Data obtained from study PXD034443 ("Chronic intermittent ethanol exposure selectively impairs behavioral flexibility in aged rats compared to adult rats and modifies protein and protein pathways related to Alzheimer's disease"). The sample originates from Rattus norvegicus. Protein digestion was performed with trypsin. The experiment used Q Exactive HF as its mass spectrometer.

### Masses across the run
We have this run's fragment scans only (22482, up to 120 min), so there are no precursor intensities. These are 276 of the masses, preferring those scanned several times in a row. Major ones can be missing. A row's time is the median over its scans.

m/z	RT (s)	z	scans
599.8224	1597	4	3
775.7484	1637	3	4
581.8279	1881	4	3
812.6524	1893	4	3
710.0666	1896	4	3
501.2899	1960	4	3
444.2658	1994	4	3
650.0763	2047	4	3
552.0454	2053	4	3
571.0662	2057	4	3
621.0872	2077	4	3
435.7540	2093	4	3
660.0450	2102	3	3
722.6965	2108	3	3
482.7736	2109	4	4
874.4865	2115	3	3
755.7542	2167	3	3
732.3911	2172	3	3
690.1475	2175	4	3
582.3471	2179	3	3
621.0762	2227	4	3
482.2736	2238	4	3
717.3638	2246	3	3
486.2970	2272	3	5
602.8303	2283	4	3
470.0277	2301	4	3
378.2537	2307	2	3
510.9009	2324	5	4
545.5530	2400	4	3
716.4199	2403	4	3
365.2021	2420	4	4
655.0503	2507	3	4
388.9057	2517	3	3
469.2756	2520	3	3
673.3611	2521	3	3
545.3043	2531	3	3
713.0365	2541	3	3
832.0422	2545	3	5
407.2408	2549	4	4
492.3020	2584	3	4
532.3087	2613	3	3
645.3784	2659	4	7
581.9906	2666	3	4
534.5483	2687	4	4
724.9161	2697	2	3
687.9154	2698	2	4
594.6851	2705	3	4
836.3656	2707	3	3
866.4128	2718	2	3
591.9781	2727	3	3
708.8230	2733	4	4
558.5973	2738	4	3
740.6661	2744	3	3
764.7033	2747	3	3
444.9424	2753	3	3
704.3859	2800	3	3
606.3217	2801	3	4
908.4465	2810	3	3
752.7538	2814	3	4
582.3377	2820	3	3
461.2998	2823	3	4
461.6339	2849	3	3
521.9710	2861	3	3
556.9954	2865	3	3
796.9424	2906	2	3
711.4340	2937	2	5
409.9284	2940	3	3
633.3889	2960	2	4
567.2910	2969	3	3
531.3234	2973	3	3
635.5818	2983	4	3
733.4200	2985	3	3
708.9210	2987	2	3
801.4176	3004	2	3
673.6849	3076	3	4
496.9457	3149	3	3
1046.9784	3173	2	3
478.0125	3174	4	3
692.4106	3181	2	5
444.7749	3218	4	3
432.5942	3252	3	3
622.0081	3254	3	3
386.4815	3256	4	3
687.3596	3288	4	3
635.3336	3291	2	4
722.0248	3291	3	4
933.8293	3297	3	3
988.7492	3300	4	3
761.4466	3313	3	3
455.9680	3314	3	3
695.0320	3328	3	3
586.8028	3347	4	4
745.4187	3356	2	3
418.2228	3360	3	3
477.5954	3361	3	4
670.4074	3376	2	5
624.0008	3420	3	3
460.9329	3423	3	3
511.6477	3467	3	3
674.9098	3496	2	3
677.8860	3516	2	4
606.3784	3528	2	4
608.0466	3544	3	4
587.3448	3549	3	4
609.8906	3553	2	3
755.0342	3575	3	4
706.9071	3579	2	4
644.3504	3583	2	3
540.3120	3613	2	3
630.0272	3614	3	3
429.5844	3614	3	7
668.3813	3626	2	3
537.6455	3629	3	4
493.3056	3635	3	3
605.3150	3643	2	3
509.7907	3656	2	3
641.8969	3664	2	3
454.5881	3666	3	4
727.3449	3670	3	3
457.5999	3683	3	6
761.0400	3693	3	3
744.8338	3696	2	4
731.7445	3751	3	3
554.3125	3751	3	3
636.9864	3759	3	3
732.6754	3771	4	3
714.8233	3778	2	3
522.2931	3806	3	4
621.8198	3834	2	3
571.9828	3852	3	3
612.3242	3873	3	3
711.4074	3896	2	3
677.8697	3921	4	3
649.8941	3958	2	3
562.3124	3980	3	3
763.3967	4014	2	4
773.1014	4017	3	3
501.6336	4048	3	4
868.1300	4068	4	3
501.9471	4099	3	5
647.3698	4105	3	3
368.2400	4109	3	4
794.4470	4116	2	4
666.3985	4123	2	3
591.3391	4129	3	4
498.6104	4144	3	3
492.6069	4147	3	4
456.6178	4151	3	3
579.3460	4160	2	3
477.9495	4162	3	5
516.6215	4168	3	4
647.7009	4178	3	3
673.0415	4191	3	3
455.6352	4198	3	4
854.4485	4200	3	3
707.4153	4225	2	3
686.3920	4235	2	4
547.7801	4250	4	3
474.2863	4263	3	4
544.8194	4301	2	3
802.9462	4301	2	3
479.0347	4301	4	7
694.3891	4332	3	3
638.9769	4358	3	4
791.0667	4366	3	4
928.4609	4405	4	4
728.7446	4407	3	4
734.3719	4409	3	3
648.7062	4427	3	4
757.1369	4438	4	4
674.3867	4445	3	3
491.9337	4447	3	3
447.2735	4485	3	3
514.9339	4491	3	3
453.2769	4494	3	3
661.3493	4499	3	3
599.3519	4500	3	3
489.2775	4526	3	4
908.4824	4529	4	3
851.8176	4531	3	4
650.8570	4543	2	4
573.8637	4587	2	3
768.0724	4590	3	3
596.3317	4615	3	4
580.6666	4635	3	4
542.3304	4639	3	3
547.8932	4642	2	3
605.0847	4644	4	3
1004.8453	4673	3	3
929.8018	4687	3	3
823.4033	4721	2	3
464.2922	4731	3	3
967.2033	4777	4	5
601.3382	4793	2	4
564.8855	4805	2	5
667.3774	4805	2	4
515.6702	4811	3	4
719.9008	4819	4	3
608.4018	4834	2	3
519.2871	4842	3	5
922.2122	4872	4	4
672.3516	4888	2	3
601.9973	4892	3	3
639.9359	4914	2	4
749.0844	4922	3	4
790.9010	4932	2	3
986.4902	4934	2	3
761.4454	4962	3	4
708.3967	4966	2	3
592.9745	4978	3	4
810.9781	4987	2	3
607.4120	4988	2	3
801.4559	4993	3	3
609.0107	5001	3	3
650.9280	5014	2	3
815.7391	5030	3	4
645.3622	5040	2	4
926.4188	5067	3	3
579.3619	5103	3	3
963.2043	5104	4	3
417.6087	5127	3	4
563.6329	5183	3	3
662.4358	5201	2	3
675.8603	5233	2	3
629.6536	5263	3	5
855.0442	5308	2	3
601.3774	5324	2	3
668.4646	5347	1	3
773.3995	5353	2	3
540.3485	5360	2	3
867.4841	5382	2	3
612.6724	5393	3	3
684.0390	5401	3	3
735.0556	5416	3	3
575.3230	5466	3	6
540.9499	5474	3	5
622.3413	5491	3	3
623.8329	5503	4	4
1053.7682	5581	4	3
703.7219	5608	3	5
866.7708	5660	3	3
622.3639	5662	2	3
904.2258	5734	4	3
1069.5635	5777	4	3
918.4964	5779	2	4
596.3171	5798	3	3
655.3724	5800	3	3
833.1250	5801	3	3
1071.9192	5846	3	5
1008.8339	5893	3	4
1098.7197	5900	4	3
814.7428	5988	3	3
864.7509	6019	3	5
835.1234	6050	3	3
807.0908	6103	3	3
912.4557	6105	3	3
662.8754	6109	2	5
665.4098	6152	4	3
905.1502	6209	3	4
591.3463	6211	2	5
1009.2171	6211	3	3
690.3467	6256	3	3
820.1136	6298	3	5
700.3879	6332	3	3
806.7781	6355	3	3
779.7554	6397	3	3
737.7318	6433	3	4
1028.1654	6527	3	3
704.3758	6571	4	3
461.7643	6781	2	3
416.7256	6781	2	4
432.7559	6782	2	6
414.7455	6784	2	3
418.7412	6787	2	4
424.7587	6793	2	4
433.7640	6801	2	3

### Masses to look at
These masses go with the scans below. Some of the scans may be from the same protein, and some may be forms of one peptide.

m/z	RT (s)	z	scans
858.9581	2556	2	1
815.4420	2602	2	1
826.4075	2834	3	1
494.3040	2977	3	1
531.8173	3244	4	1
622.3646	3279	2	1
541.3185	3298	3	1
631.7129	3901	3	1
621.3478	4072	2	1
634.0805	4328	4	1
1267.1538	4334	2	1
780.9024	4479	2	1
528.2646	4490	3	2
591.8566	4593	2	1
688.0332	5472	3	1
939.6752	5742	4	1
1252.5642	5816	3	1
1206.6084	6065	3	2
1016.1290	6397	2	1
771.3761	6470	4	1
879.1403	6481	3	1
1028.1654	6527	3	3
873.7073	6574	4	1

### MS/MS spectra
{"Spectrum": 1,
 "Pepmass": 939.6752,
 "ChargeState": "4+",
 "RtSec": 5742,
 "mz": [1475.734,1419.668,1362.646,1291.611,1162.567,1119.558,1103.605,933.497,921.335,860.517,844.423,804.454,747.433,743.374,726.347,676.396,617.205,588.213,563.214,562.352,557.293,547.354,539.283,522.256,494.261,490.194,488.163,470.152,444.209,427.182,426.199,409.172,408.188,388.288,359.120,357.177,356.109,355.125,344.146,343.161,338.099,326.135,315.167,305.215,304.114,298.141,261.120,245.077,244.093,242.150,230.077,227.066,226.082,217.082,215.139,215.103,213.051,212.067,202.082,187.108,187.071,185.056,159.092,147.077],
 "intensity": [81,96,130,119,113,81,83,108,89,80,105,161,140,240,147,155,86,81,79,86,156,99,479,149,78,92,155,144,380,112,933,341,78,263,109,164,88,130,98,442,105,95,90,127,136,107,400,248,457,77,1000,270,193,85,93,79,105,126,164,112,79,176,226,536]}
Matches:
#1 DNLTLWTSDMQGDGEEQNK[TMTpro]EALQDVEDENQ (confidence 90%)
Protein: 14-3-3 protein epsilon (Ywhae, P62260)
Assignments: 147.077: y1, 261.120: y2, 230.077: b2, 343.161: b3, 444.209: b4, 557.293: b5, 743.374: b6, 844.423: b7, 244.093: y2-NH3, 488.163: y4-NH3, 617.205: y5-NH3, 212.067: b2-H2O, 213.051: b2-NH3, 326.135: b3-NH3, 426.199: b4-H2O, 427.182: b4-NH3, 539.283: b5-H2O, 726.347: b6-NH3, 202.082: a2, 315.167: a3, 187.071: int(GE), 187.108: int(DV-CO), 215.103: int(DV), 215.139: int(LT), 217.082: int(ED-CO), 227.066: int(ED-H2O), 242.150: int(LQ), 245.077: int(ED), 304.114: int(TSD), 344.146: int(DVE), 357.177: int(LQD), 359.120: int(DEN), 490.194: int(WTSD), 547.354: int(NK[TMTpro]), 562.352: int(K[TMTpro]E), 676.396: int(NK[TMTpro]E), 747.433: int(NK[TMTpro]EA), 804.454: int(EQNK[TMTpro]), 159.092: imm W, 305.215: whole tag

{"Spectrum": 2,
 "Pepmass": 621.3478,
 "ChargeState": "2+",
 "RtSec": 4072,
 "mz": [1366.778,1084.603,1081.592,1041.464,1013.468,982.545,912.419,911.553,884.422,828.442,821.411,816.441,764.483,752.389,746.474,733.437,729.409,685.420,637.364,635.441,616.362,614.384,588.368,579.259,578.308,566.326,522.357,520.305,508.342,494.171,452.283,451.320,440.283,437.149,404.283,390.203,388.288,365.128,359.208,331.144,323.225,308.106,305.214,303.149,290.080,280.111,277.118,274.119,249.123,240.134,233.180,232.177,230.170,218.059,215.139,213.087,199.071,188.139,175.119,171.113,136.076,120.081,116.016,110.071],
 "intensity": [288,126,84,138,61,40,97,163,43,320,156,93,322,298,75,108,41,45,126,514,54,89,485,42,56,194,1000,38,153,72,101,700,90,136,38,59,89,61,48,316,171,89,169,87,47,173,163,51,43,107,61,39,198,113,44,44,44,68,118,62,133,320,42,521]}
Matches:
#1 LGC[Carbamidomethyl]FEIAK[TMTpro] (confidence 99%)
Protein: Protein O-GlcNAcase (Oga, Q8VIJ5)
Assignments: 451.320: y1, 522.357: y2, 635.441: y3, 764.483: y4, 911.553: y5, 171.113: b2, 331.144: b3, 746.474: y4-H2O, 303.149: a3, 365.128: int(GC[Carbamidomethyl]F), 390.203: int(FEI), 437.149: int(C[Carbamidomethyl]FE), 494.171: int(GC[Carbamidomethyl]FE), 120.081: imm F, 305.214: whole tag

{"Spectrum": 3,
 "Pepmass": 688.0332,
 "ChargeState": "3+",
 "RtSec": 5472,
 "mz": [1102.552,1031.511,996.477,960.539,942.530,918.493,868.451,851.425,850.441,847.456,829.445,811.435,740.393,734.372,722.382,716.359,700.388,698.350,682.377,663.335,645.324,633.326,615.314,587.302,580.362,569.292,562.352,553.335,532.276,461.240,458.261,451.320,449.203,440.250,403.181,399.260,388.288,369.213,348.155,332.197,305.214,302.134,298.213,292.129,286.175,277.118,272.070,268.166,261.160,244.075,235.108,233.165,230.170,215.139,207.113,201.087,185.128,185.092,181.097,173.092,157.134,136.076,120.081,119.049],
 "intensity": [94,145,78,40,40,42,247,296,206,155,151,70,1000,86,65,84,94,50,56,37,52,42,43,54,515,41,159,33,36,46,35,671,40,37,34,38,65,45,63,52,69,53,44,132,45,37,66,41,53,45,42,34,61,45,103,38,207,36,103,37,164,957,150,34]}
Matches:
#1 LALTTAEFLAYQC[Carbamidomethyl]EK[TMTpro] (confidence 99%)
Protein: V-type proton ATPase subunit B, brain isoform (Atp6v1b2, P62815)
Assignments: 451.320: y1, 580.362: y2, 740.393: y3, 868.451: y4, 1031.511: y5, 1102.552: y6, 185.128: b2, 298.213: b3, 399.260: b4, 700.388: b7, 847.456: b8, 960.539: b9, 562.352: y2-H2O, 722.382: y3-H2O, 850.441: y4-H2O, 851.425: y4-NH3, 553.335: b6-H2O, 682.377: b7-H2O, 829.445: b8-H2O, 942.530: b9-H2O, 157.134: a2, 173.092: int(TA), 201.087: int(AE), 207.113: int(AY-CO), 215.139: int(LT), 233.165: int(FL-CO), 235.108: int(AY), 261.160: int(FL), 268.166: int(ALT-H2O), 277.118: int(EF), 286.175: int(ALT), 292.129: int(YQ), 302.134: int(TAE), 332.197: int(FLA), 348.155: int(AEF), 403.181: int(TTAE), 449.203: int(TAEF), 461.240: int(AEFL), 120.081: imm F, 136.076: imm Y, 305.214: whole tag

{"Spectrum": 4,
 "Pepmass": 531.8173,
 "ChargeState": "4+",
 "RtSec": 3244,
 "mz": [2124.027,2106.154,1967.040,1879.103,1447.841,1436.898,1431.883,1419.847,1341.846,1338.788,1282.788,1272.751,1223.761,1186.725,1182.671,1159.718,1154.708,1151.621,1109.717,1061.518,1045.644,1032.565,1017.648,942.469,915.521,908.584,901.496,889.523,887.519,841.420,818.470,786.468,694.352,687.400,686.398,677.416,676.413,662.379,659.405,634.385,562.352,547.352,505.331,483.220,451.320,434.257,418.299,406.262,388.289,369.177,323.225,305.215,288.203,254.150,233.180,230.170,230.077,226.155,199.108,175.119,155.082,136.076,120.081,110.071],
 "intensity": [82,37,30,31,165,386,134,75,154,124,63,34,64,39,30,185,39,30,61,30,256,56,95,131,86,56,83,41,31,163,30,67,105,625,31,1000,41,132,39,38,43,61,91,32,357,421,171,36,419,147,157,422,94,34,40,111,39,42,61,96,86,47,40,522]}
Matches:
#1 [TMTpro]-EVPGVDNK[TMTpro]PEK[TMTpro] (confidence 99%)
Protein: Adhesion G protein-coupled receptor B1 (Adgrb1, C0HL12)
Assignments: 451.320: y1, 677.416: y3, 1109.717: y4, 1223.761: y5, 1338.788: y6, 434.257: b1, 687.400: b4, 786.468: b5, 901.496: b6, 1447.841: b8, 562.352: y2-H2O, 659.405: y3-H2O, 1419.847: y7-H2O, 406.262: a1, 505.331: a2, 254.150: int(VPG), 369.177: int(PGVD), 483.220: int(PGVDN), 662.379: int(DNK[TMTpro]), 915.521: int(PGVDNK[TMTpro]), 305.215: whole tag

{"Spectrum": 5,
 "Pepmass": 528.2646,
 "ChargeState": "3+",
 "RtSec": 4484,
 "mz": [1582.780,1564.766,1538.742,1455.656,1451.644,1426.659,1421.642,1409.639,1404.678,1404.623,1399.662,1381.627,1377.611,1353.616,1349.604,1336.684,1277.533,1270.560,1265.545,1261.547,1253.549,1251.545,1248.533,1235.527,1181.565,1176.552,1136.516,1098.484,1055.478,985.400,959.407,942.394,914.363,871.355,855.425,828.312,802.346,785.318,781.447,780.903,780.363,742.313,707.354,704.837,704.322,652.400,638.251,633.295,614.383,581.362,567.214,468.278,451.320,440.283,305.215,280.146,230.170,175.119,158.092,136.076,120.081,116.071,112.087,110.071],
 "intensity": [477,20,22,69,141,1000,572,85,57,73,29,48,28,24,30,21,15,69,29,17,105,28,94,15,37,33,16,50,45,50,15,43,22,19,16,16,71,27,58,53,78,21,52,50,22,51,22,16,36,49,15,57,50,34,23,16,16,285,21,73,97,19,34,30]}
Matches:
#1 [TMTpro]-YLAEFATGNDR and a sodium ion in place of a proton (+21.982 Da), position not fixed by the fragments (confidence 90%)
Protein: 14-3-3 protein epsilon (Ywhae, P62260)
Assignments: 175.119: y1, 633.295: y6, 780.363: y7, 468.278: b1, 581.362: b2, 652.400: b3, 158.092: y1-NH3, 914.363: y8-NH3, 985.400: y9-NH3, 1098.484: y10-NH3, 440.283: a1, 1582.780: precursor, 112.087: imm R-NH3, 120.081: imm F, 136.076: imm Y, 305.215: whole tag

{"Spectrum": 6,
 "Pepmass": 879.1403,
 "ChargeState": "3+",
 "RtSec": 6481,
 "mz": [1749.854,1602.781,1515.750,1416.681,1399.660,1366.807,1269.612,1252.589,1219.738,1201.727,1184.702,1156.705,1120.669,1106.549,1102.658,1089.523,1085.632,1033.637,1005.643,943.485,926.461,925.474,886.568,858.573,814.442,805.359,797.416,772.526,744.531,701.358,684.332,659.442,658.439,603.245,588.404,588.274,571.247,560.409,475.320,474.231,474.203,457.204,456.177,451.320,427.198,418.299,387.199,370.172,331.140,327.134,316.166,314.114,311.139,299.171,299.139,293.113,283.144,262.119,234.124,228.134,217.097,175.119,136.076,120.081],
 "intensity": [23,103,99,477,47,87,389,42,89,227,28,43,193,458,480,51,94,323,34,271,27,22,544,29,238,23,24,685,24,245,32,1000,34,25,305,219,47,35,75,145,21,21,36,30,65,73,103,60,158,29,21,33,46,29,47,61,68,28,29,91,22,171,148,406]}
Matches:
#1 [TMTpro]-LGLALNFSVFYYEILNSPDR (confidence 99%)
Protein: 14-3-3 protein epsilon (Ywhae, P62260)
Assignments: 175.119: y1, 387.199: y3, 474.231: y4, 588.274: y5, 701.358: y6, 814.442: y7, 943.485: y8, 1106.549: y9, 1269.612: y10, 1416.681: y11, 1515.750: y12, 1602.781: y13, 1749.854: y14, 418.299: b1, 475.320: b2, 588.404: b3, 659.442: b4, 772.526: b5, 886.568: b6, 1033.637: b7, 1120.669: b8, 1219.738: b9, 1366.807: b10, 370.172: y3-NH3, 457.204: y4-NH3, 571.247: y5-NH3, 684.332: y6-NH3, 797.416: y7-NH3, 925.474: y8-H2O, 926.461: y8-NH3, 1089.523: y9-NH3, 1252.589: y10-NH3, 1399.660: y11-NH3, 1102.658: b8-H2O, 1201.727: b9-H2O, 560.409: a3, 744.531: a5, 858.573: a6, 1005.643: a7, 228.134: int(LN), 234.124: int(NF-CO), 262.119: int(NF), 283.144: int(FY-CO), 293.113: int(YE), 299.139: int(YY-CO), 299.171: int(ALN), 311.139: int(FY), 327.134: int(YY), 456.177: int(YYE), 474.203: int(FYY), 603.245: int(FYYE), 120.081: imm F, 136.076: imm Y

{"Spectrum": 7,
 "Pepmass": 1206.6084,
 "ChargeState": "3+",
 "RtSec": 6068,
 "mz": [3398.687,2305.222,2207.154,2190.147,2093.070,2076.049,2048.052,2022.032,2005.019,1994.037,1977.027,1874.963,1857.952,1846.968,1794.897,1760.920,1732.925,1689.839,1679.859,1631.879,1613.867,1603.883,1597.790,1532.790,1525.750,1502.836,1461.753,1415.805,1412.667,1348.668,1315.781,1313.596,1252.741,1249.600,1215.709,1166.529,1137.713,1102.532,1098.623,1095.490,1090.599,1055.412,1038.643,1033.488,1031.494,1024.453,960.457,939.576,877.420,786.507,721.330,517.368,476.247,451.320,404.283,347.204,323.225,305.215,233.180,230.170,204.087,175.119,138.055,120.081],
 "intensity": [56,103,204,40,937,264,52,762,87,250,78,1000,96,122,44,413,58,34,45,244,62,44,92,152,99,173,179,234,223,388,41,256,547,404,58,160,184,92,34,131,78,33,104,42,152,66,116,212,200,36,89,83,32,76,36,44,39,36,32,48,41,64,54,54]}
Matches:
#1 [TMTpro]-SK[TMTpro]DVVDYSEENFAIVFAAM[Oxidation]GVNMETAR (confidence 99%)
Protein: V-type proton ATPase subunit B, brain isoform (Atp6v1b2, P62815)
Assignments: 175.119: y1, 347.204: y3, 476.247: y4, 721.330: y6, 877.420: y8, 1024.453: y9, 1095.490: y10, 1166.529: y11, 1313.596: y12, 1412.667: y13, 1525.750: y14, 939.576: b3, 1038.643: b4, 1137.713: b5, 1252.741: b6, 1415.805: b7, 1502.836: b8, 1631.879: b9, 1760.920: b10, 1874.963: b11, 2022.032: b12, 2093.070: b13, 2305.222: b15, 960.457: y9-CH4SO, 1031.494: y10-CH4SO, 1102.532: y11-CH4SO, 1249.600: y12-CH4SO, 1348.668: y13-CH4SO, 1461.753: y14-CH4SO, 1532.790: y15-CH4SO, 1679.859: y16-CH4SO, 1613.867: b9-H2O, 1857.952: b11-NH3, 2005.019: b12-NH3, 2076.049: b13-NH3, 1603.883: a9, 1732.925: a10, 1846.968: a11, 1994.037: a12, 120.081: imm F, 305.215: whole tag

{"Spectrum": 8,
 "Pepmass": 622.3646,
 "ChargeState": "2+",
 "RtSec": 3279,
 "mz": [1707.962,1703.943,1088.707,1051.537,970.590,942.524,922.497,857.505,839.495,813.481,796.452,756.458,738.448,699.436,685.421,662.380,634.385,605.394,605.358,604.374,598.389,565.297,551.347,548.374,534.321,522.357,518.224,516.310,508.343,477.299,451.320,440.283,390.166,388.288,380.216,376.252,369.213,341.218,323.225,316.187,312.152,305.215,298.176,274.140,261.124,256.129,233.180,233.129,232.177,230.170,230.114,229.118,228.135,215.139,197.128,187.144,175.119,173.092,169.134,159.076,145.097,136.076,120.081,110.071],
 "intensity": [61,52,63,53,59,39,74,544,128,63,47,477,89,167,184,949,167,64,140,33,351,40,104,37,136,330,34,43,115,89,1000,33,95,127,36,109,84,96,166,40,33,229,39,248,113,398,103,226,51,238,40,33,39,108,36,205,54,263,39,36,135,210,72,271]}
Matches:
#1 TATITGTFK[TMTpro] (confidence 99%)
Protein: Adhesion G protein-coupled receptor B1 (Adgrb1, C0HL12)
Assignments: 451.320: y1, 598.389: y2, 699.436: y3, 756.458: y4, 857.505: y5, 970.590: y6, 173.092: b2, 274.140: b3, 738.448: y4-H2O, 839.495: y5-H2O, 256.129: b3-H2O, 369.213: b4-H2O, 145.097: a2, 159.076: int(TG), 187.144: int(TI-CO), 197.128: int(TI-H2O), 215.139: int(TI), 298.176: int(TIT-H2O), 316.187: int(TIT), 120.081: imm F, 305.215: whole tag

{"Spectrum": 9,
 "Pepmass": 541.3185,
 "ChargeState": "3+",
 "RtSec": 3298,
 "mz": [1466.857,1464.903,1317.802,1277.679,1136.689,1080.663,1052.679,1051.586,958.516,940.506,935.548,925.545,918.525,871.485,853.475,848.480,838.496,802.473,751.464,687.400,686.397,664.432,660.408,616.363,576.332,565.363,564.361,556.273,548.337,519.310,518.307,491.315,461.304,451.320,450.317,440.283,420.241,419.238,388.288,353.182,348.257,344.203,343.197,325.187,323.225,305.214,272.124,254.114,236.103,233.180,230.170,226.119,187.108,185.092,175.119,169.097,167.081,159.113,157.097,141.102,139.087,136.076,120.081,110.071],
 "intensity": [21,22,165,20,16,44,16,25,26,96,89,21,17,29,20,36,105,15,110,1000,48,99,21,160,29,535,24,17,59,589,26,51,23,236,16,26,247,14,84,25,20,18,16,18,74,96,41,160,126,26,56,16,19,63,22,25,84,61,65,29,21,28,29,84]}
Matches:
#1 [TMTpro]-DVPAPSSVNK[TMTpro] (confidence 99%)
Protein: Vacuolar protein sorting 13 homolog A (Vps13a, A0A8I5ZVN0)
Assignments: 451.320: y1, 565.363: y2, 664.432: y3, 751.464: y4, 838.496: y5, 935.548: y6, 420.241: b1, 519.310: b2, 616.363: b3, 687.400: b4, 871.485: b6, 958.516: b7, 548.337: y2-NH3, 918.525: y6-NH3, 853.475: b6-H2O, 940.506: b7-H2O, 491.315: a2, 141.102: int(PA-CO), 157.097: int(PS-CO), 159.113: int(SV-CO), 167.081: int(PS-H2O), 169.097: int(PA), 185.092: int(PS), 187.108: int(SV), 254.114: int(PSS-H2O), 272.124: int(PSS), 353.182: int(PAPS), 305.214: whole tag

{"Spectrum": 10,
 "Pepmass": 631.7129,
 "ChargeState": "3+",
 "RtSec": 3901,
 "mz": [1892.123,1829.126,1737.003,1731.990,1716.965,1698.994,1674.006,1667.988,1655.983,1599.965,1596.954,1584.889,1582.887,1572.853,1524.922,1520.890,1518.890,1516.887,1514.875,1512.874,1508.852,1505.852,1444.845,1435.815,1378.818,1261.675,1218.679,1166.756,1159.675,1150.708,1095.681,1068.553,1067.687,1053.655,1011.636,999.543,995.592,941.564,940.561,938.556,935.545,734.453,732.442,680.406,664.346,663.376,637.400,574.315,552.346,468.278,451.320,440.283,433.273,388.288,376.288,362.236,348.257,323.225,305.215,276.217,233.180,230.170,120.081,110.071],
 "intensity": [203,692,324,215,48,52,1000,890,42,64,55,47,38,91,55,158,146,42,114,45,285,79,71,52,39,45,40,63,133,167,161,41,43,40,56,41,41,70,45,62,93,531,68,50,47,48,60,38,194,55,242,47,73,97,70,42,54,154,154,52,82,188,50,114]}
Matches:
#1 [TMTpro]-GAFM[Oxidation]K[TMTpro]PWK[TMTpro] (confidence 99%)
Protein: SET binding factor 1 (Sbf1, M0RAP5)
Assignments: 451.320: y1, 637.400: y2, 734.453: y3, 1166.756: y4, 362.236: b1, 433.273: b2, 1159.675: b5, 1514.875: y7-NH3, 663.376: b4-CH4SO, 1095.681: b5-CH4SO, 1378.818: b7-CH4SO, 552.346: a3, 120.081: imm F, 305.215: whole tag

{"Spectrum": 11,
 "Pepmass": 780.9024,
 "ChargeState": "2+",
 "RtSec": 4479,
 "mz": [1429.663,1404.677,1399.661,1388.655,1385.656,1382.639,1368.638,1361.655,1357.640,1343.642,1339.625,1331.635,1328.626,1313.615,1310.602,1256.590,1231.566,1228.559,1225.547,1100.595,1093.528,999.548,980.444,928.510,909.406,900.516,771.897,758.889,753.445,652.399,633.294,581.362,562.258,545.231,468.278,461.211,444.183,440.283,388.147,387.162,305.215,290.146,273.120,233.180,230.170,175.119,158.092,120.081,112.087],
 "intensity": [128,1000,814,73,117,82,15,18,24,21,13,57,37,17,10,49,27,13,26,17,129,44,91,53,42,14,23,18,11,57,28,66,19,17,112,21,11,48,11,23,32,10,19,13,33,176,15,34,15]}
Against scan 5, the neutral mass is about 21.98 Da lighter. Recurring here: scan 5's b1, b2, b3, y1 and y6.
Matches:
#1 [TMTpro]-YLAEFATGNDR (confidence 99%)
Protein: 14-3-3 protein epsilon (Ywhae, P62260)
Assignments: 175.119: y1, 290.146: y2, 461.211: y4, 562.258: y5, 633.294: y6, 909.406: y8, 980.444: y9, 1093.528: y10, 468.278: b1, 581.362: b2, 652.399: b3, 928.510: b5, 999.548: b6, 1100.595: b7, 158.092: y1-NH3, 273.120: y2-NH3, 387.162: y3-NH3, 444.183: y4-NH3, 545.231: y5-NH3, 440.283: a1, 900.516: a5, 771.897: precursor-H2O^2, 388.147: int(TGND), 112.087: imm R-NH3, 120.081: imm F, 305.215: whole tag

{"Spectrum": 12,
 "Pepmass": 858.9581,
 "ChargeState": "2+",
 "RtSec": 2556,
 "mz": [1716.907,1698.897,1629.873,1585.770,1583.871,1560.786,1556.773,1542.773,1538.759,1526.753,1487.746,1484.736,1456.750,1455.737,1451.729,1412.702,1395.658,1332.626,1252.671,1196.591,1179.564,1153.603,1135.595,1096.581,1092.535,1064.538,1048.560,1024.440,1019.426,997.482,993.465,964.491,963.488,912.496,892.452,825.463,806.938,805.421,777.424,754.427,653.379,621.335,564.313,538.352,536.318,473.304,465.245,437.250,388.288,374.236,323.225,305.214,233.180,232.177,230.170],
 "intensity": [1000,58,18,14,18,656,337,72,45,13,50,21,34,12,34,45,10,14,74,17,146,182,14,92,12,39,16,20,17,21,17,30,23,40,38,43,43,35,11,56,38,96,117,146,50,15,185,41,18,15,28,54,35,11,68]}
Matches:
#1 [TMTpro]-C[Carbamidomethyl]VGPSSATDK[TMTpro]S (confidence 99%)
Protein: Thioredoxin-related transmembrane protein 1 (Tmx1, A0A8I6A1Z5)
Assignments: 538.352: y2, 653.379: y3, 754.427: y4, 825.463: y5, 912.496: y6, 1096.581: y8, 1153.603: y9, 1252.671: y10, 465.245: b1, 564.313: b2, 621.335: b3, 805.421: b5, 892.452: b6, 963.488: b7, 1064.538: b8, 1179.564: b9, 1135.595: y9-H2O, 437.250: a1, 536.318: a2, 777.424: a5, 1716.907: precursor, 305.214: whole tag

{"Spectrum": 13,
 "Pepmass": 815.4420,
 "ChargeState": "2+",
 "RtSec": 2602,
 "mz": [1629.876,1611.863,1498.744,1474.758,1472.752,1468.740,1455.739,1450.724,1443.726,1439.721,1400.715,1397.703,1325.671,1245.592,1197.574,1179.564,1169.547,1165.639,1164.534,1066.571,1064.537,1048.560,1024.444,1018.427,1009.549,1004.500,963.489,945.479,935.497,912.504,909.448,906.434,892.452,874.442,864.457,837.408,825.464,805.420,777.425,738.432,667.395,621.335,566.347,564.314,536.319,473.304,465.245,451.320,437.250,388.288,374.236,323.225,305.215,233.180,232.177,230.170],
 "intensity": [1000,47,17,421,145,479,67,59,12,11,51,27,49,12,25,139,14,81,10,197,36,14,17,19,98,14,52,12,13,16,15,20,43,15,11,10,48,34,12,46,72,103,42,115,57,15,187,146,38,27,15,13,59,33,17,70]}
Against scan 12, the neutral mass is about 87.03 Da lighter. Recurring here: scan 12's b1, b2, b3, b5, b6, b7, b8 and b9. Moved by the same mass: that scan's y2 to 451.320 (y1 here), y3 to 566.347 (y2 here), y4 to 667.395 (y3 here), y5 to 738.432 (y4 here), y6 to 825.464 (y5 here).
Matches:
#1 [TMTpro]-C[Carbamidomethyl]VGPSSATDK[TMTpro] (confidence 99%)
Protein: Thioredoxin-related transmembrane protein 1 (Tmx1, A0A8I6A1Z5)
Assignments: 451.320: y1, 566.347: y2, 667.395: y3, 738.432: y4, 825.464: y5, 912.504: y6, 1009.549: y7, 1066.571: y8, 1165.639: y9, 465.245: b1, 564.314: b2, 621.335: b3, 805.420: b5, 892.452: b6, 963.489: b7, 1064.537: b8, 1179.564: b9, 1048.560: y8-H2O, 874.442: b6-H2O, 945.479: b7-H2O, 437.250: a1, 536.319: a2, 777.425: a5, 864.457: a6, 935.497: a7, 1629.876: precursor, 305.215: whole tag

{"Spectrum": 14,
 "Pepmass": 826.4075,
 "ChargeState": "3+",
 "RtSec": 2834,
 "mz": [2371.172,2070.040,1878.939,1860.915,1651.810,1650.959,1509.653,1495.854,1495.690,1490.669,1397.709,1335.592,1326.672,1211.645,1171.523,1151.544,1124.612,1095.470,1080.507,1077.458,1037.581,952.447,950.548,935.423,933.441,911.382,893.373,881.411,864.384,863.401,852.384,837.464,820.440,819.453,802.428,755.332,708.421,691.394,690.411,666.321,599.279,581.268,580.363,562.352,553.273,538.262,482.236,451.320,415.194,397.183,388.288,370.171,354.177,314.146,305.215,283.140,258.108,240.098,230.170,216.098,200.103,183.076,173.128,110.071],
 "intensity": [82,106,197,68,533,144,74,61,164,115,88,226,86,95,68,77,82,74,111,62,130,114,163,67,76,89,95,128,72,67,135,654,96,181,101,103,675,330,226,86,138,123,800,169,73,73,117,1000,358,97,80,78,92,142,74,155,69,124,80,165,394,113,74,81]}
Matches:
#1 AQNTPSPGQAQADSSSLEQEK[TMTpro] (confidence 99%)
Protein: SET binding factor 1 (Sbf1, M0RAP5)
Assignments: 451.320: y1, 580.363: y2, 708.421: y3, 837.464: y4, 950.548: y5, 1037.581: y6, 1124.612: y7, 1211.645: y8, 1326.672: y9, 1397.709: y10, 1878.939: y15, 200.103: b2, 314.146: b3, 415.194: b4, 599.279: b6, 881.411: b9, 952.447: b10, 1080.507: b11, 1151.544: b12, 562.352: y2-H2O, 690.411: y3-H2O, 691.394: y3-NH3, 819.453: y4-H2O, 820.440: y4-NH3, 1860.915: y15-H2O, 183.076: b2-NH3, 397.183: b4-H2O, 581.268: b6-H2O, 863.401: b9-H2O, 864.384: b9-NH3, 935.423: b10-NH3, 1335.592: b14-H2O, 1509.653: b16-H2O, 216.098: int(NT), 240.098: int(EQ-H2O), 258.108: int(EQ), 283.140: int(PGQ), 354.177: int(PGQA), 370.171: int(SPGQ), 482.236: int(PGQAQ), 538.262: int(PSPGQA), 553.273: int(PGQAQA), 305.215: whole tag

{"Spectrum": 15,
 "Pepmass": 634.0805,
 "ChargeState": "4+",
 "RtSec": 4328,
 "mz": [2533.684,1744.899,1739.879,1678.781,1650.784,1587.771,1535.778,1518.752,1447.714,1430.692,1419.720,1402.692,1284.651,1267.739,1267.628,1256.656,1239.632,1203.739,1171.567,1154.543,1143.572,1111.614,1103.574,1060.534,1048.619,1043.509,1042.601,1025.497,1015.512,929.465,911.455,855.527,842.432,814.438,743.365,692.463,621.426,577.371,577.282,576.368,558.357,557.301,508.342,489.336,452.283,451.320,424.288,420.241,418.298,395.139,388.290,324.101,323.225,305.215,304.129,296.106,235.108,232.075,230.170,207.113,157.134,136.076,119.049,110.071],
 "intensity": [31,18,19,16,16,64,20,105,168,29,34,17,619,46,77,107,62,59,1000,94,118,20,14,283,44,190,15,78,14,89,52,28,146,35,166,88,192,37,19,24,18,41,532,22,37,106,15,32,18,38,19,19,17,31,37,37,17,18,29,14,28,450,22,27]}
Matches:
#1 [TMTpro]-DHADVSNQLYAC[Carbamidomethyl]YAIGK[TMTpro] (confidence 99%)
Protein: V-type proton ATPase subunit B, brain isoform (Atp6v1b2, P62815)
Assignments: 451.320: y1, 508.342: y2, 621.426: y3, 692.463: y4, 855.527: y5, 420.241: b1, 557.301: b2, 743.365: b4, 842.432: b5, 929.465: b6, 1043.509: b7, 1171.567: b8, 1284.651: b9, 1447.714: b10, 1518.752: b11, 1678.781: b12, 911.455: b6-H2O, 1025.497: b7-H2O, 1154.543: b8-NH3, 577.282: b8-H2O^2, 1267.628: b9-NH3, 1430.692: b10-NH3, 814.438: a5, 1015.512: a7, 1143.572: a8, 1256.656: a9, 1419.720: a10, 1650.784: a12, 207.113: int(YA-CO), 232.075: int(AC[Carbamidomethyl]), 235.108: int(YA), 296.106: int(C[Carbamidomethyl]Y-CO), 324.101: int(C[Carbamidomethyl]Y), 395.139: int(YAC[Carbamidomethyl]), 110.071: imm H, 136.076: imm Y, 305.215: whole tag

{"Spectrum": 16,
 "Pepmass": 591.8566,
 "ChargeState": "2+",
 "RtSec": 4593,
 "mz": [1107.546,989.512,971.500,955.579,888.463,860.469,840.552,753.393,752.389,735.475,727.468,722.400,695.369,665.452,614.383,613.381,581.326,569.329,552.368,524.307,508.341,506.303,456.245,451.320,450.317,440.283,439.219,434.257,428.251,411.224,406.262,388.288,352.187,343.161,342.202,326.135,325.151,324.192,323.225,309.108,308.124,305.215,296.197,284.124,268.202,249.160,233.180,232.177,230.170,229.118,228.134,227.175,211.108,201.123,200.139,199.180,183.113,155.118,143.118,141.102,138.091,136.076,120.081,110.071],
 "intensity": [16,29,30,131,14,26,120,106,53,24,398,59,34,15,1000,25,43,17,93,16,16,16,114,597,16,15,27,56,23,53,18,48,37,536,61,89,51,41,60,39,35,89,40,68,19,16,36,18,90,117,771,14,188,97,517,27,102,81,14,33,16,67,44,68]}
Matches:
#1 NLDLLYK[TMTpro] (confidence 98%)
Protein: Cytoplasmic dynein 1 light intermediate chain 2 (Dync1li2, Q62698)
Assignments: 451.320: y1, 614.383: y2, 727.468: y3, 840.552: y4, 955.579: y5, 228.134: b2, 343.161: b3, 456.245: b4, 569.329: b5, 211.108: b2-NH3, 325.151: b3-H2O, 326.135: b3-NH3, 439.219: b4-NH3, 200.139: a2, 428.251: a4, 199.180: int(LL-CO), 201.123: int(LD-CO), 227.175: int(LL), 229.118: int(LD), 342.202: int(LDL), 136.076: imm Y, 305.215: whole tag

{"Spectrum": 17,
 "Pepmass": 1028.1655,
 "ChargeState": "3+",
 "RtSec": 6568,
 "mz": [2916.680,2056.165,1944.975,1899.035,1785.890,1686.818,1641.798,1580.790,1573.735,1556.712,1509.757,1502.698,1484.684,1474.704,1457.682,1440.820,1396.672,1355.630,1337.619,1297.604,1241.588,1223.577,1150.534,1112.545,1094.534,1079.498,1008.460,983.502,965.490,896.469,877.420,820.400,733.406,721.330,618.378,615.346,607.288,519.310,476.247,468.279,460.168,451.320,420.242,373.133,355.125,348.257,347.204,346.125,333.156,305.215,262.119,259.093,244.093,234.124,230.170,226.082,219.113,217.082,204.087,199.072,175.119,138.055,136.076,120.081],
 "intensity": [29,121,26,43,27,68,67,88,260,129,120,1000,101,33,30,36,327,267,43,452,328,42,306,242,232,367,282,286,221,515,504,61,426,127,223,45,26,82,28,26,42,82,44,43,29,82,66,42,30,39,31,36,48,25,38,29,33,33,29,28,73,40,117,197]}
Relative to scan 7, this peptide measures about 535.33 Da lighter. Shared peaks include scan 7's y1, y3, y4, y6 and y8.
Matches:
#1 [TMTpro]-DVVDYSEENFAIVFAAMGVNMETAR (confidence 99%)
Protein: V-type proton ATPase subunit B, brain isoform (Atp6v1b2, P62815)
Assignments: 175.119: y1, 347.204: y3, 476.247: y4, 607.288: y5, 721.330: y6, 820.400: y7, 877.420: y8, 1008.460: y9, 1079.498: y10, 1150.534: y11, 1297.604: y12, 1396.672: y13, 1509.757: y14, 1580.790: y15, 420.242: b1, 519.310: b2, 618.378: b3, 733.406: b4, 896.469: b5, 983.502: b6, 1112.545: b7, 1241.588: b8, 1355.630: b9, 1502.698: b10, 1573.735: b11, 1686.818: b12, 1785.890: b13, 965.490: b6-H2O, 1094.534: b7-H2O, 1223.577: b8-H2O, 1337.619: b9-H2O, 1484.684: b10-H2O, 1556.712: b11-NH3, 1474.704: a10, 199.072: int(SE-H2O), 217.082: int(SE), 219.113: int(FA), 226.082: int(EN-H2O), 234.124: int(NF-CO), 244.093: int(EN), 259.093: int(EE), 262.119: int(NF), 333.156: int(NFA), 346.125: int(SEE), 355.125: int(EEN-H2O), 373.133: int(EEN), 460.168: int(SEEN), 120.081: imm F, 136.076: imm Y, 305.215: whole tag

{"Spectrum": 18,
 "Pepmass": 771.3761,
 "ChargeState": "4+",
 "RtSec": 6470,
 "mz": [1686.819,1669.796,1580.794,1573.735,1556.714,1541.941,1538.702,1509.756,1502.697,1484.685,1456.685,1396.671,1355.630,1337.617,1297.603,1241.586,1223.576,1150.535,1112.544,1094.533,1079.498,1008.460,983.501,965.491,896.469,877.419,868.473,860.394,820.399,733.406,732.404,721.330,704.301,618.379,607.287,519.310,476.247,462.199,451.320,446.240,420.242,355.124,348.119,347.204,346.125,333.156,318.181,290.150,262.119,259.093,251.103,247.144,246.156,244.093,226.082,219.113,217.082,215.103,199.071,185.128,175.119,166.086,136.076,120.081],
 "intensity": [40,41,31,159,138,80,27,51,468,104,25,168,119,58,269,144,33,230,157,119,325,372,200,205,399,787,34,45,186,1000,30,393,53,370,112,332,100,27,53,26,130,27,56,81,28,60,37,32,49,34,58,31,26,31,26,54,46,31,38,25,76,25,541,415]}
Same neutral mass as scan 17, in a different charge state, but 2 min earlier. The peaks in common include scan 17's y8, y9, y10, y11, y12, y13, y14 and y15.
Matches:
#1 [TMTpro]-DVVDYSEENFAIVFAAMGVNMETAR (confidence 99%)
Protein: V-type proton ATPase subunit B, brain isoform (Atp6v1b2, P62815)
Assignments: 175.119: y1, 246.156: y2, 347.204: y3, 476.247: y4, 607.287: y5, 721.330: y6, 820.399: y7, 877.419: y8, 1008.460: y9, 1079.498: y10, 1150.535: y11, 1297.603: y12, 1396.671: y13, 1509.756: y14, 1580.794: y15, 420.242: b1, 519.310: b2, 618.379: b3, 733.406: b4, 896.469: b5, 983.501: b6, 1112.544: b7, 1241.586: b8, 1355.630: b9, 1502.697: b10, 1573.735: b11, 1686.819: b12, 704.301: y6-NH3, 860.394: y8-NH3, 965.491: b6-H2O, 1094.533: b7-H2O, 1223.576: b8-H2O, 1337.617: b9-H2O, 1484.685: b10-H2O, 1556.714: b11-NH3, 1669.796: b12-NH3, 868.473: a5, 185.128: int(AI), 199.071: int(SE-H2O), 215.103: int(VD), 217.082: int(SE), 219.113: int(FA), 226.082: int(EN-H2O), 244.093: int(EN), 247.144: int(VF), 251.103: int(YS), 259.093: int(EE), 262.119: int(NF), 290.150: int(FAA), 318.181: int(VFA), 333.156: int(NFA), 346.125: int(SEE), 446.240: int(NFAI), 462.199: int(ENFA), 120.081: imm F, 136.076: imm Y

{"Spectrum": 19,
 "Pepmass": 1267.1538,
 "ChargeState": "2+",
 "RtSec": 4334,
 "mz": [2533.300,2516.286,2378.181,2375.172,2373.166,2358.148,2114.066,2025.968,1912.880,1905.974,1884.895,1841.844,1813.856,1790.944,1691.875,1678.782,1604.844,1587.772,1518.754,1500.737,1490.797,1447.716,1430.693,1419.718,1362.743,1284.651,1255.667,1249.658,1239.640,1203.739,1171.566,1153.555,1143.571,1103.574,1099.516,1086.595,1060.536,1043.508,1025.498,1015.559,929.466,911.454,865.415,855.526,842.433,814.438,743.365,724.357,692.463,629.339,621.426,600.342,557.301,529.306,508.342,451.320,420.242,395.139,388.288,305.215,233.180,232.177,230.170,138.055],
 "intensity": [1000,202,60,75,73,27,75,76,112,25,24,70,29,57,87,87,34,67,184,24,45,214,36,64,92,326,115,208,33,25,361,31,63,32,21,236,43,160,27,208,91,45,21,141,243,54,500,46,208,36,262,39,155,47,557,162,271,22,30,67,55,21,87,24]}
Same neutral mass as scan 15, at another charge and at about the same time. The peaks in common include that scan's b10, b11, b12, y1, y2, y3, y4 and y5.
Matches:
#1 [TMTpro]-DHADVSNQLYAC[Carbamidomethyl]YAIGK[TMTpro] (confidence 99%)
Protein: V-type proton ATPase subunit B, brain isoform (Atp6v1b2, P62815)
Assignments: 451.320: y1, 508.342: y2, 621.426: y3, 692.463: y4, 855.526: y5, 1015.559: y6, 1086.595: y7, 1249.658: y8, 1362.743: y9, 1490.797: y10, 1604.844: y11, 1691.875: y12, 1790.944: y13, 1905.974: y14, 2114.066: y16, 420.242: b1, 557.301: b2, 743.365: b4, 842.433: b5, 929.466: b6, 1043.508: b7, 1171.566: b8, 1284.651: b9, 1447.716: b10, 724.357: b10^2, 1518.754: b11, 1678.782: b12, 1841.844: b13, 1912.880: b14, 2025.968: b15, 911.454: b6-H2O, 1025.498: b7-H2O, 1153.555: b8-H2O, 1430.693: b10-NH3, 1500.737: b11-H2O, 529.306: a2, 600.342: a3, 814.438: a5, 1143.571: a8, 1419.718: a10, 1813.856: a13, 1884.895: a14, 2533.300: precursor, 395.139: int(YAC[Carbamidomethyl]), 305.215: whole tag

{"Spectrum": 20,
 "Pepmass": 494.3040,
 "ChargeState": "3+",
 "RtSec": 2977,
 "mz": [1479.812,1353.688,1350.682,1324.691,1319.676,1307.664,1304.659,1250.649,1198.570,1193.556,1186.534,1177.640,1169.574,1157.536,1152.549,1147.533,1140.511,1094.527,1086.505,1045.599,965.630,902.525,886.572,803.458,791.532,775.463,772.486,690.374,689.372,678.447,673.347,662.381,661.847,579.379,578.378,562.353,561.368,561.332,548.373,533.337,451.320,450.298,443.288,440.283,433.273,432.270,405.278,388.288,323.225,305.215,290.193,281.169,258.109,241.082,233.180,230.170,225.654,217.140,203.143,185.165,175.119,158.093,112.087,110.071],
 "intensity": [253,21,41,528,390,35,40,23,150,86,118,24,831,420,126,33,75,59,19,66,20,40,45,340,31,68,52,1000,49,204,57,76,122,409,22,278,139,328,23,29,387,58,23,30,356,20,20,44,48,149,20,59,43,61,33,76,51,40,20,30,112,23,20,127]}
Matches:
#1 [TMTpro]-QQELVQK[TMTpro] (confidence 99%)
Protein: SET binding factor 1 (Sbf1, M0RAP5)
Assignments: 451.320: y1, 579.379: y2, 290.193: y2^2, 678.447: y3, 791.532: y4, 433.273: b1, 561.332: b2, 690.374: b3, 803.458: b4, 902.525: b5, 561.368: y2-H2O, 562.353: y2-NH3, 673.347: b3-NH3, 405.278: a1, 533.337: a2, 662.381: a3, 775.463: a4, 258.109: int(QE), 305.215: whole tag

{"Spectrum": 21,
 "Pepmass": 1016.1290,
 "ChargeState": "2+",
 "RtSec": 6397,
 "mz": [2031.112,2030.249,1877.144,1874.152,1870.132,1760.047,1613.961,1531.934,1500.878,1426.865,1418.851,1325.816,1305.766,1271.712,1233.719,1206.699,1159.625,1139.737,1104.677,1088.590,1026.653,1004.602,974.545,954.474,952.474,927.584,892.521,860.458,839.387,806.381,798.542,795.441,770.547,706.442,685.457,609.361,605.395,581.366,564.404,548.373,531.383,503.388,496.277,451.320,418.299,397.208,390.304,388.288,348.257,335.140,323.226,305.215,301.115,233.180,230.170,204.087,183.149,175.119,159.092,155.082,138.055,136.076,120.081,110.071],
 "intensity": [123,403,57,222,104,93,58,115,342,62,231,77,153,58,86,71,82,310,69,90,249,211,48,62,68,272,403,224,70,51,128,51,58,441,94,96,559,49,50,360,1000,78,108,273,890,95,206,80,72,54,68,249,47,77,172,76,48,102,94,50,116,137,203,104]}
Matches:
#1 [TMTpro]-LLPGIEVLWTGPK[TMTpro] (confidence 99%)
Protein: Protein O-GlcNAcase (Oga, Q8VIJ5)
Assignments: 451.320: y1, 548.373: y2, 605.395: y3, 706.442: y4, 892.521: y5, 1104.677: y7, 1233.719: y8, 1500.878: y11, 1613.961: y12, 418.299: b1, 531.383: b2, 685.457: b4, 798.542: b5, 927.584: b6, 1026.653: b7, 1139.737: b8, 1325.816: b9, 1426.865: b10, 390.304: a1, 503.388: a2, 770.547: a5, 155.082: int(PG), 397.208: int(PGIE), 496.277: int(PGIEV), 609.361: int(PGIEVL), 159.092: imm W, 305.215: whole tag

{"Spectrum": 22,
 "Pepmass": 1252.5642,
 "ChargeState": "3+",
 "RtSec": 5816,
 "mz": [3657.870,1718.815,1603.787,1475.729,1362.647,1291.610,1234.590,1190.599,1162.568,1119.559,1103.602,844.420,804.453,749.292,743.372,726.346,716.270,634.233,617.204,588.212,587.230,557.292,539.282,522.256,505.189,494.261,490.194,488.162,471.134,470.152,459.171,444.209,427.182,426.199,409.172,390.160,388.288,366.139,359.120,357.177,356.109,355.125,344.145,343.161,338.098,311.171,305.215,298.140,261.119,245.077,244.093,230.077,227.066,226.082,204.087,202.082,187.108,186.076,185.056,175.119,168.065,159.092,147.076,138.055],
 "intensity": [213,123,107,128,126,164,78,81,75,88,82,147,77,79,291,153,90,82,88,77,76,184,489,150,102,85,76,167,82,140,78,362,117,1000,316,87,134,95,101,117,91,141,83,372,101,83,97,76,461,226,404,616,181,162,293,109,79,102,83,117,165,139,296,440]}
Same neutral mass as scan 1, at another charge. Recurring here: scan 1's b2, b3, b4, b5, b6, b7, y1 and y2.
Matches:
#1 DNLTLWTSDMQGDGEEQNK[TMTpro]EALQDVEDENQ (confidence 90%)
Protein: 14-3-3 protein epsilon (Ywhae, P62260)
Assignments: 147.076: y1, 261.119: y2, 390.160: y3, 505.189: y4, 634.233: y5, 230.077: b2, 343.161: b3, 444.209: b4, 557.292: b5, 743.372: b6, 844.420: b7, 244.093: y2-NH3, 488.162: y4-NH3, 617.204: y5-NH3, 716.270: y6-NH3, 426.199: b4-H2O, 427.182: b4-NH3, 539.282: b5-H2O, 726.346: b6-NH3, 202.082: a2, 227.066: int(ED-H2O), 245.077: int(ED), 344.145: int(DVE), 357.177: int(LQD), 359.120: int(DEN), 459.171: int(DVED), 490.194: int(WTSD), 804.453: int(EQNK[TMTpro]), 159.092: imm W, 305.215: whole tag

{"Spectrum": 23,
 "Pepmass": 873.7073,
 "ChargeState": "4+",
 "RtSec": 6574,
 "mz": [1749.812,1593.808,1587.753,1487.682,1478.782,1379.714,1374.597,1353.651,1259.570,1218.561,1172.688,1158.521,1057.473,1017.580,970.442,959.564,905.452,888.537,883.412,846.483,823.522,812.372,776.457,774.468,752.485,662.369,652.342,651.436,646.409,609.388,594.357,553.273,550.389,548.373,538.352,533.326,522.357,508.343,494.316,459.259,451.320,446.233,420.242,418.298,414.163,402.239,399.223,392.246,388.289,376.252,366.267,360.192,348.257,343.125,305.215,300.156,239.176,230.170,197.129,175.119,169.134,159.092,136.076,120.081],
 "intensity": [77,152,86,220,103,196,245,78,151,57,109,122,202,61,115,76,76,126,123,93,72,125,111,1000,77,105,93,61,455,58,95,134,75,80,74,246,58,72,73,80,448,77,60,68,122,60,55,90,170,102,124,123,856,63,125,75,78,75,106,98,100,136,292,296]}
Matches:
#1 [TMTpro]-DILQVLADVFGAPVYVIDTTSSAC[Carbamidomethyl]VGSAYR (confidence 99%)
Protein: Xylulose kinase (Xylb, Q3MIF4)
Assignments: 175.119: y1, 553.273: y5, 652.342: y6, 812.372: y7, 883.412: y8, 970.442: y9, 1057.473: y10, 1158.521: y11, 1259.570: y12, 1374.597: y13, 1487.682: y14, 1749.812: y16, 420.242: b1, 533.326: b2, 646.409: b3, 774.468: b4, 1172.688: b8, 392.246: a1, 169.134: int(PV-CO), 197.129: int(PV), 300.156: int(LAD), 360.192: int(PVY), 399.223: int(VLAD), 459.259: int(PVYV), 120.081: imm F, 136.076: imm Y, 305.215: whole tag

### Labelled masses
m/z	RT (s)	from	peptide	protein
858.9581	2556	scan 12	[TMTpro]-C[Carbamidomethyl]VGPSSATDK[TMTpro]S	Tmx1
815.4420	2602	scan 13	[TMTpro]-C[Carbamidomethyl]VGPSSATDK[TMTpro]	Tmx1
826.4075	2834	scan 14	AQNTPSPGQAQADSSSLEQEK[TMTpro]	Sbf1
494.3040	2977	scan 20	[TMTpro]-QQELVQK[TMTpro]	Sbf1
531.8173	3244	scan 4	[TMTpro]-EVPGVDNK[TMTpro]PEK[TMTpro]	Adgrb1
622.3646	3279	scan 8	TATITGTFK[TMTpro]	Adgrb1
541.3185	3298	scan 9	[TMTpro]-DVPAPSSVNK[TMTpro]	Vps13a
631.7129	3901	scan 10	[TMTpro]-GAFM[Oxidation]K[TMTpro]PWK[TMTpro]	Sbf1
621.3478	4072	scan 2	LGC[Carbamidomethyl]FEIAK[TMTpro]	Oga
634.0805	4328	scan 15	[TMTpro]-DHADVSNQLYAC[Carbamidomethyl]YAIGK[TMTpro]	Atp6v1b2
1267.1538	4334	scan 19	[TMTpro]-DHADVSNQLYAC[Carbamidomethyl]YAIGK[TMTpro]	Atp6v1b2
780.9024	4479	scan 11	[TMTpro]-YLAEFATGNDR	Ywhae
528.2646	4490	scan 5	[TMTpro]-YLAEFATGNDR with a sodium ion in place of a proton (+21.982 Da); the site is not settled	Ywhae
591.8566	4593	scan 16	NLDLLYK[TMTpro]	Dync1li2
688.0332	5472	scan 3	LALTTAEFLAYQC[Carbamidomethyl]EK[TMTpro]	Atp6v1b2
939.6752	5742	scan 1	DNLTLWTSDMQGDGEEQNK[TMTpro]EALQDVEDENQ	Ywhae
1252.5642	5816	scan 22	DNLTLWTSDMQGDGEEQNK[TMTpro]EALQDVEDENQ	Ywhae
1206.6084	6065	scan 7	[TMTpro]-SK[TMTpro]DVVDYSEENFAIVFAAM[Oxidation]GVNMETAR	Atp6v1b2
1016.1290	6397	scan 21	[TMTpro]-LLPGIEVLWTGPK[TMTpro]	Oga
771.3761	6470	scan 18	[TMTpro]-DVVDYSEENFAIVFAAMGVNMETAR	Atp6v1b2
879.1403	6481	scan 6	[TMTpro]-LGLALNFSVFYYEILNSPDR	Ywhae
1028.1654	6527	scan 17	[TMTpro]-DVVDYSEENFAIVFAAMGVNMETAR	Atp6v1b2
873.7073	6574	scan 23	[TMTpro]-DILQVLADVFGAPVYVIDTTSSAC[Carbamidomethyl]VGSAYR	Xylb

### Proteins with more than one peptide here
- Scans 1, 5, 6, 11 and 22: 3 peptides of 14-3-3 protein epsilon (Ywhae, P62260). These scans cover residues 131-141, 171-190 and 226-255 of its 255 residues.
- Scans 2 and 21: 2 peptides of Protein O-GlcNAcase (Oga, Q8VIJ5). These scans cover residues 241-253 and 894-901 of its 916 residues.
- Scans 3, 7, 15, 17, 18 and 19: 4 peptides of V-type proton ATPase subunit B, brain isoform (Atp6v1b2, P62815). These scans cover residues 216-242, 277-291 and 414-430 of its 511 residues.
- Scans 4 and 8: 2 peptides of Adhesion G protein-coupled receptor B1 (Adgrb1, C0HL12). These scans cover residues 1242-1250 and 1505-1515 of its 1577 residues.
- Scans 10, 14 and 20: 3 peptides of SET binding factor 1 (Sbf1, M0RAP5). These scans cover residues 742-748, 1223-1243 and 1798-1805 of its 1893 residues.
- Scans 12 and 13: 2 peptides of Thioredoxin-related transmembrane protein 1 (Tmx1, A0A8I6A1Z5). These scans cover residues 338-348 of its 348 residues.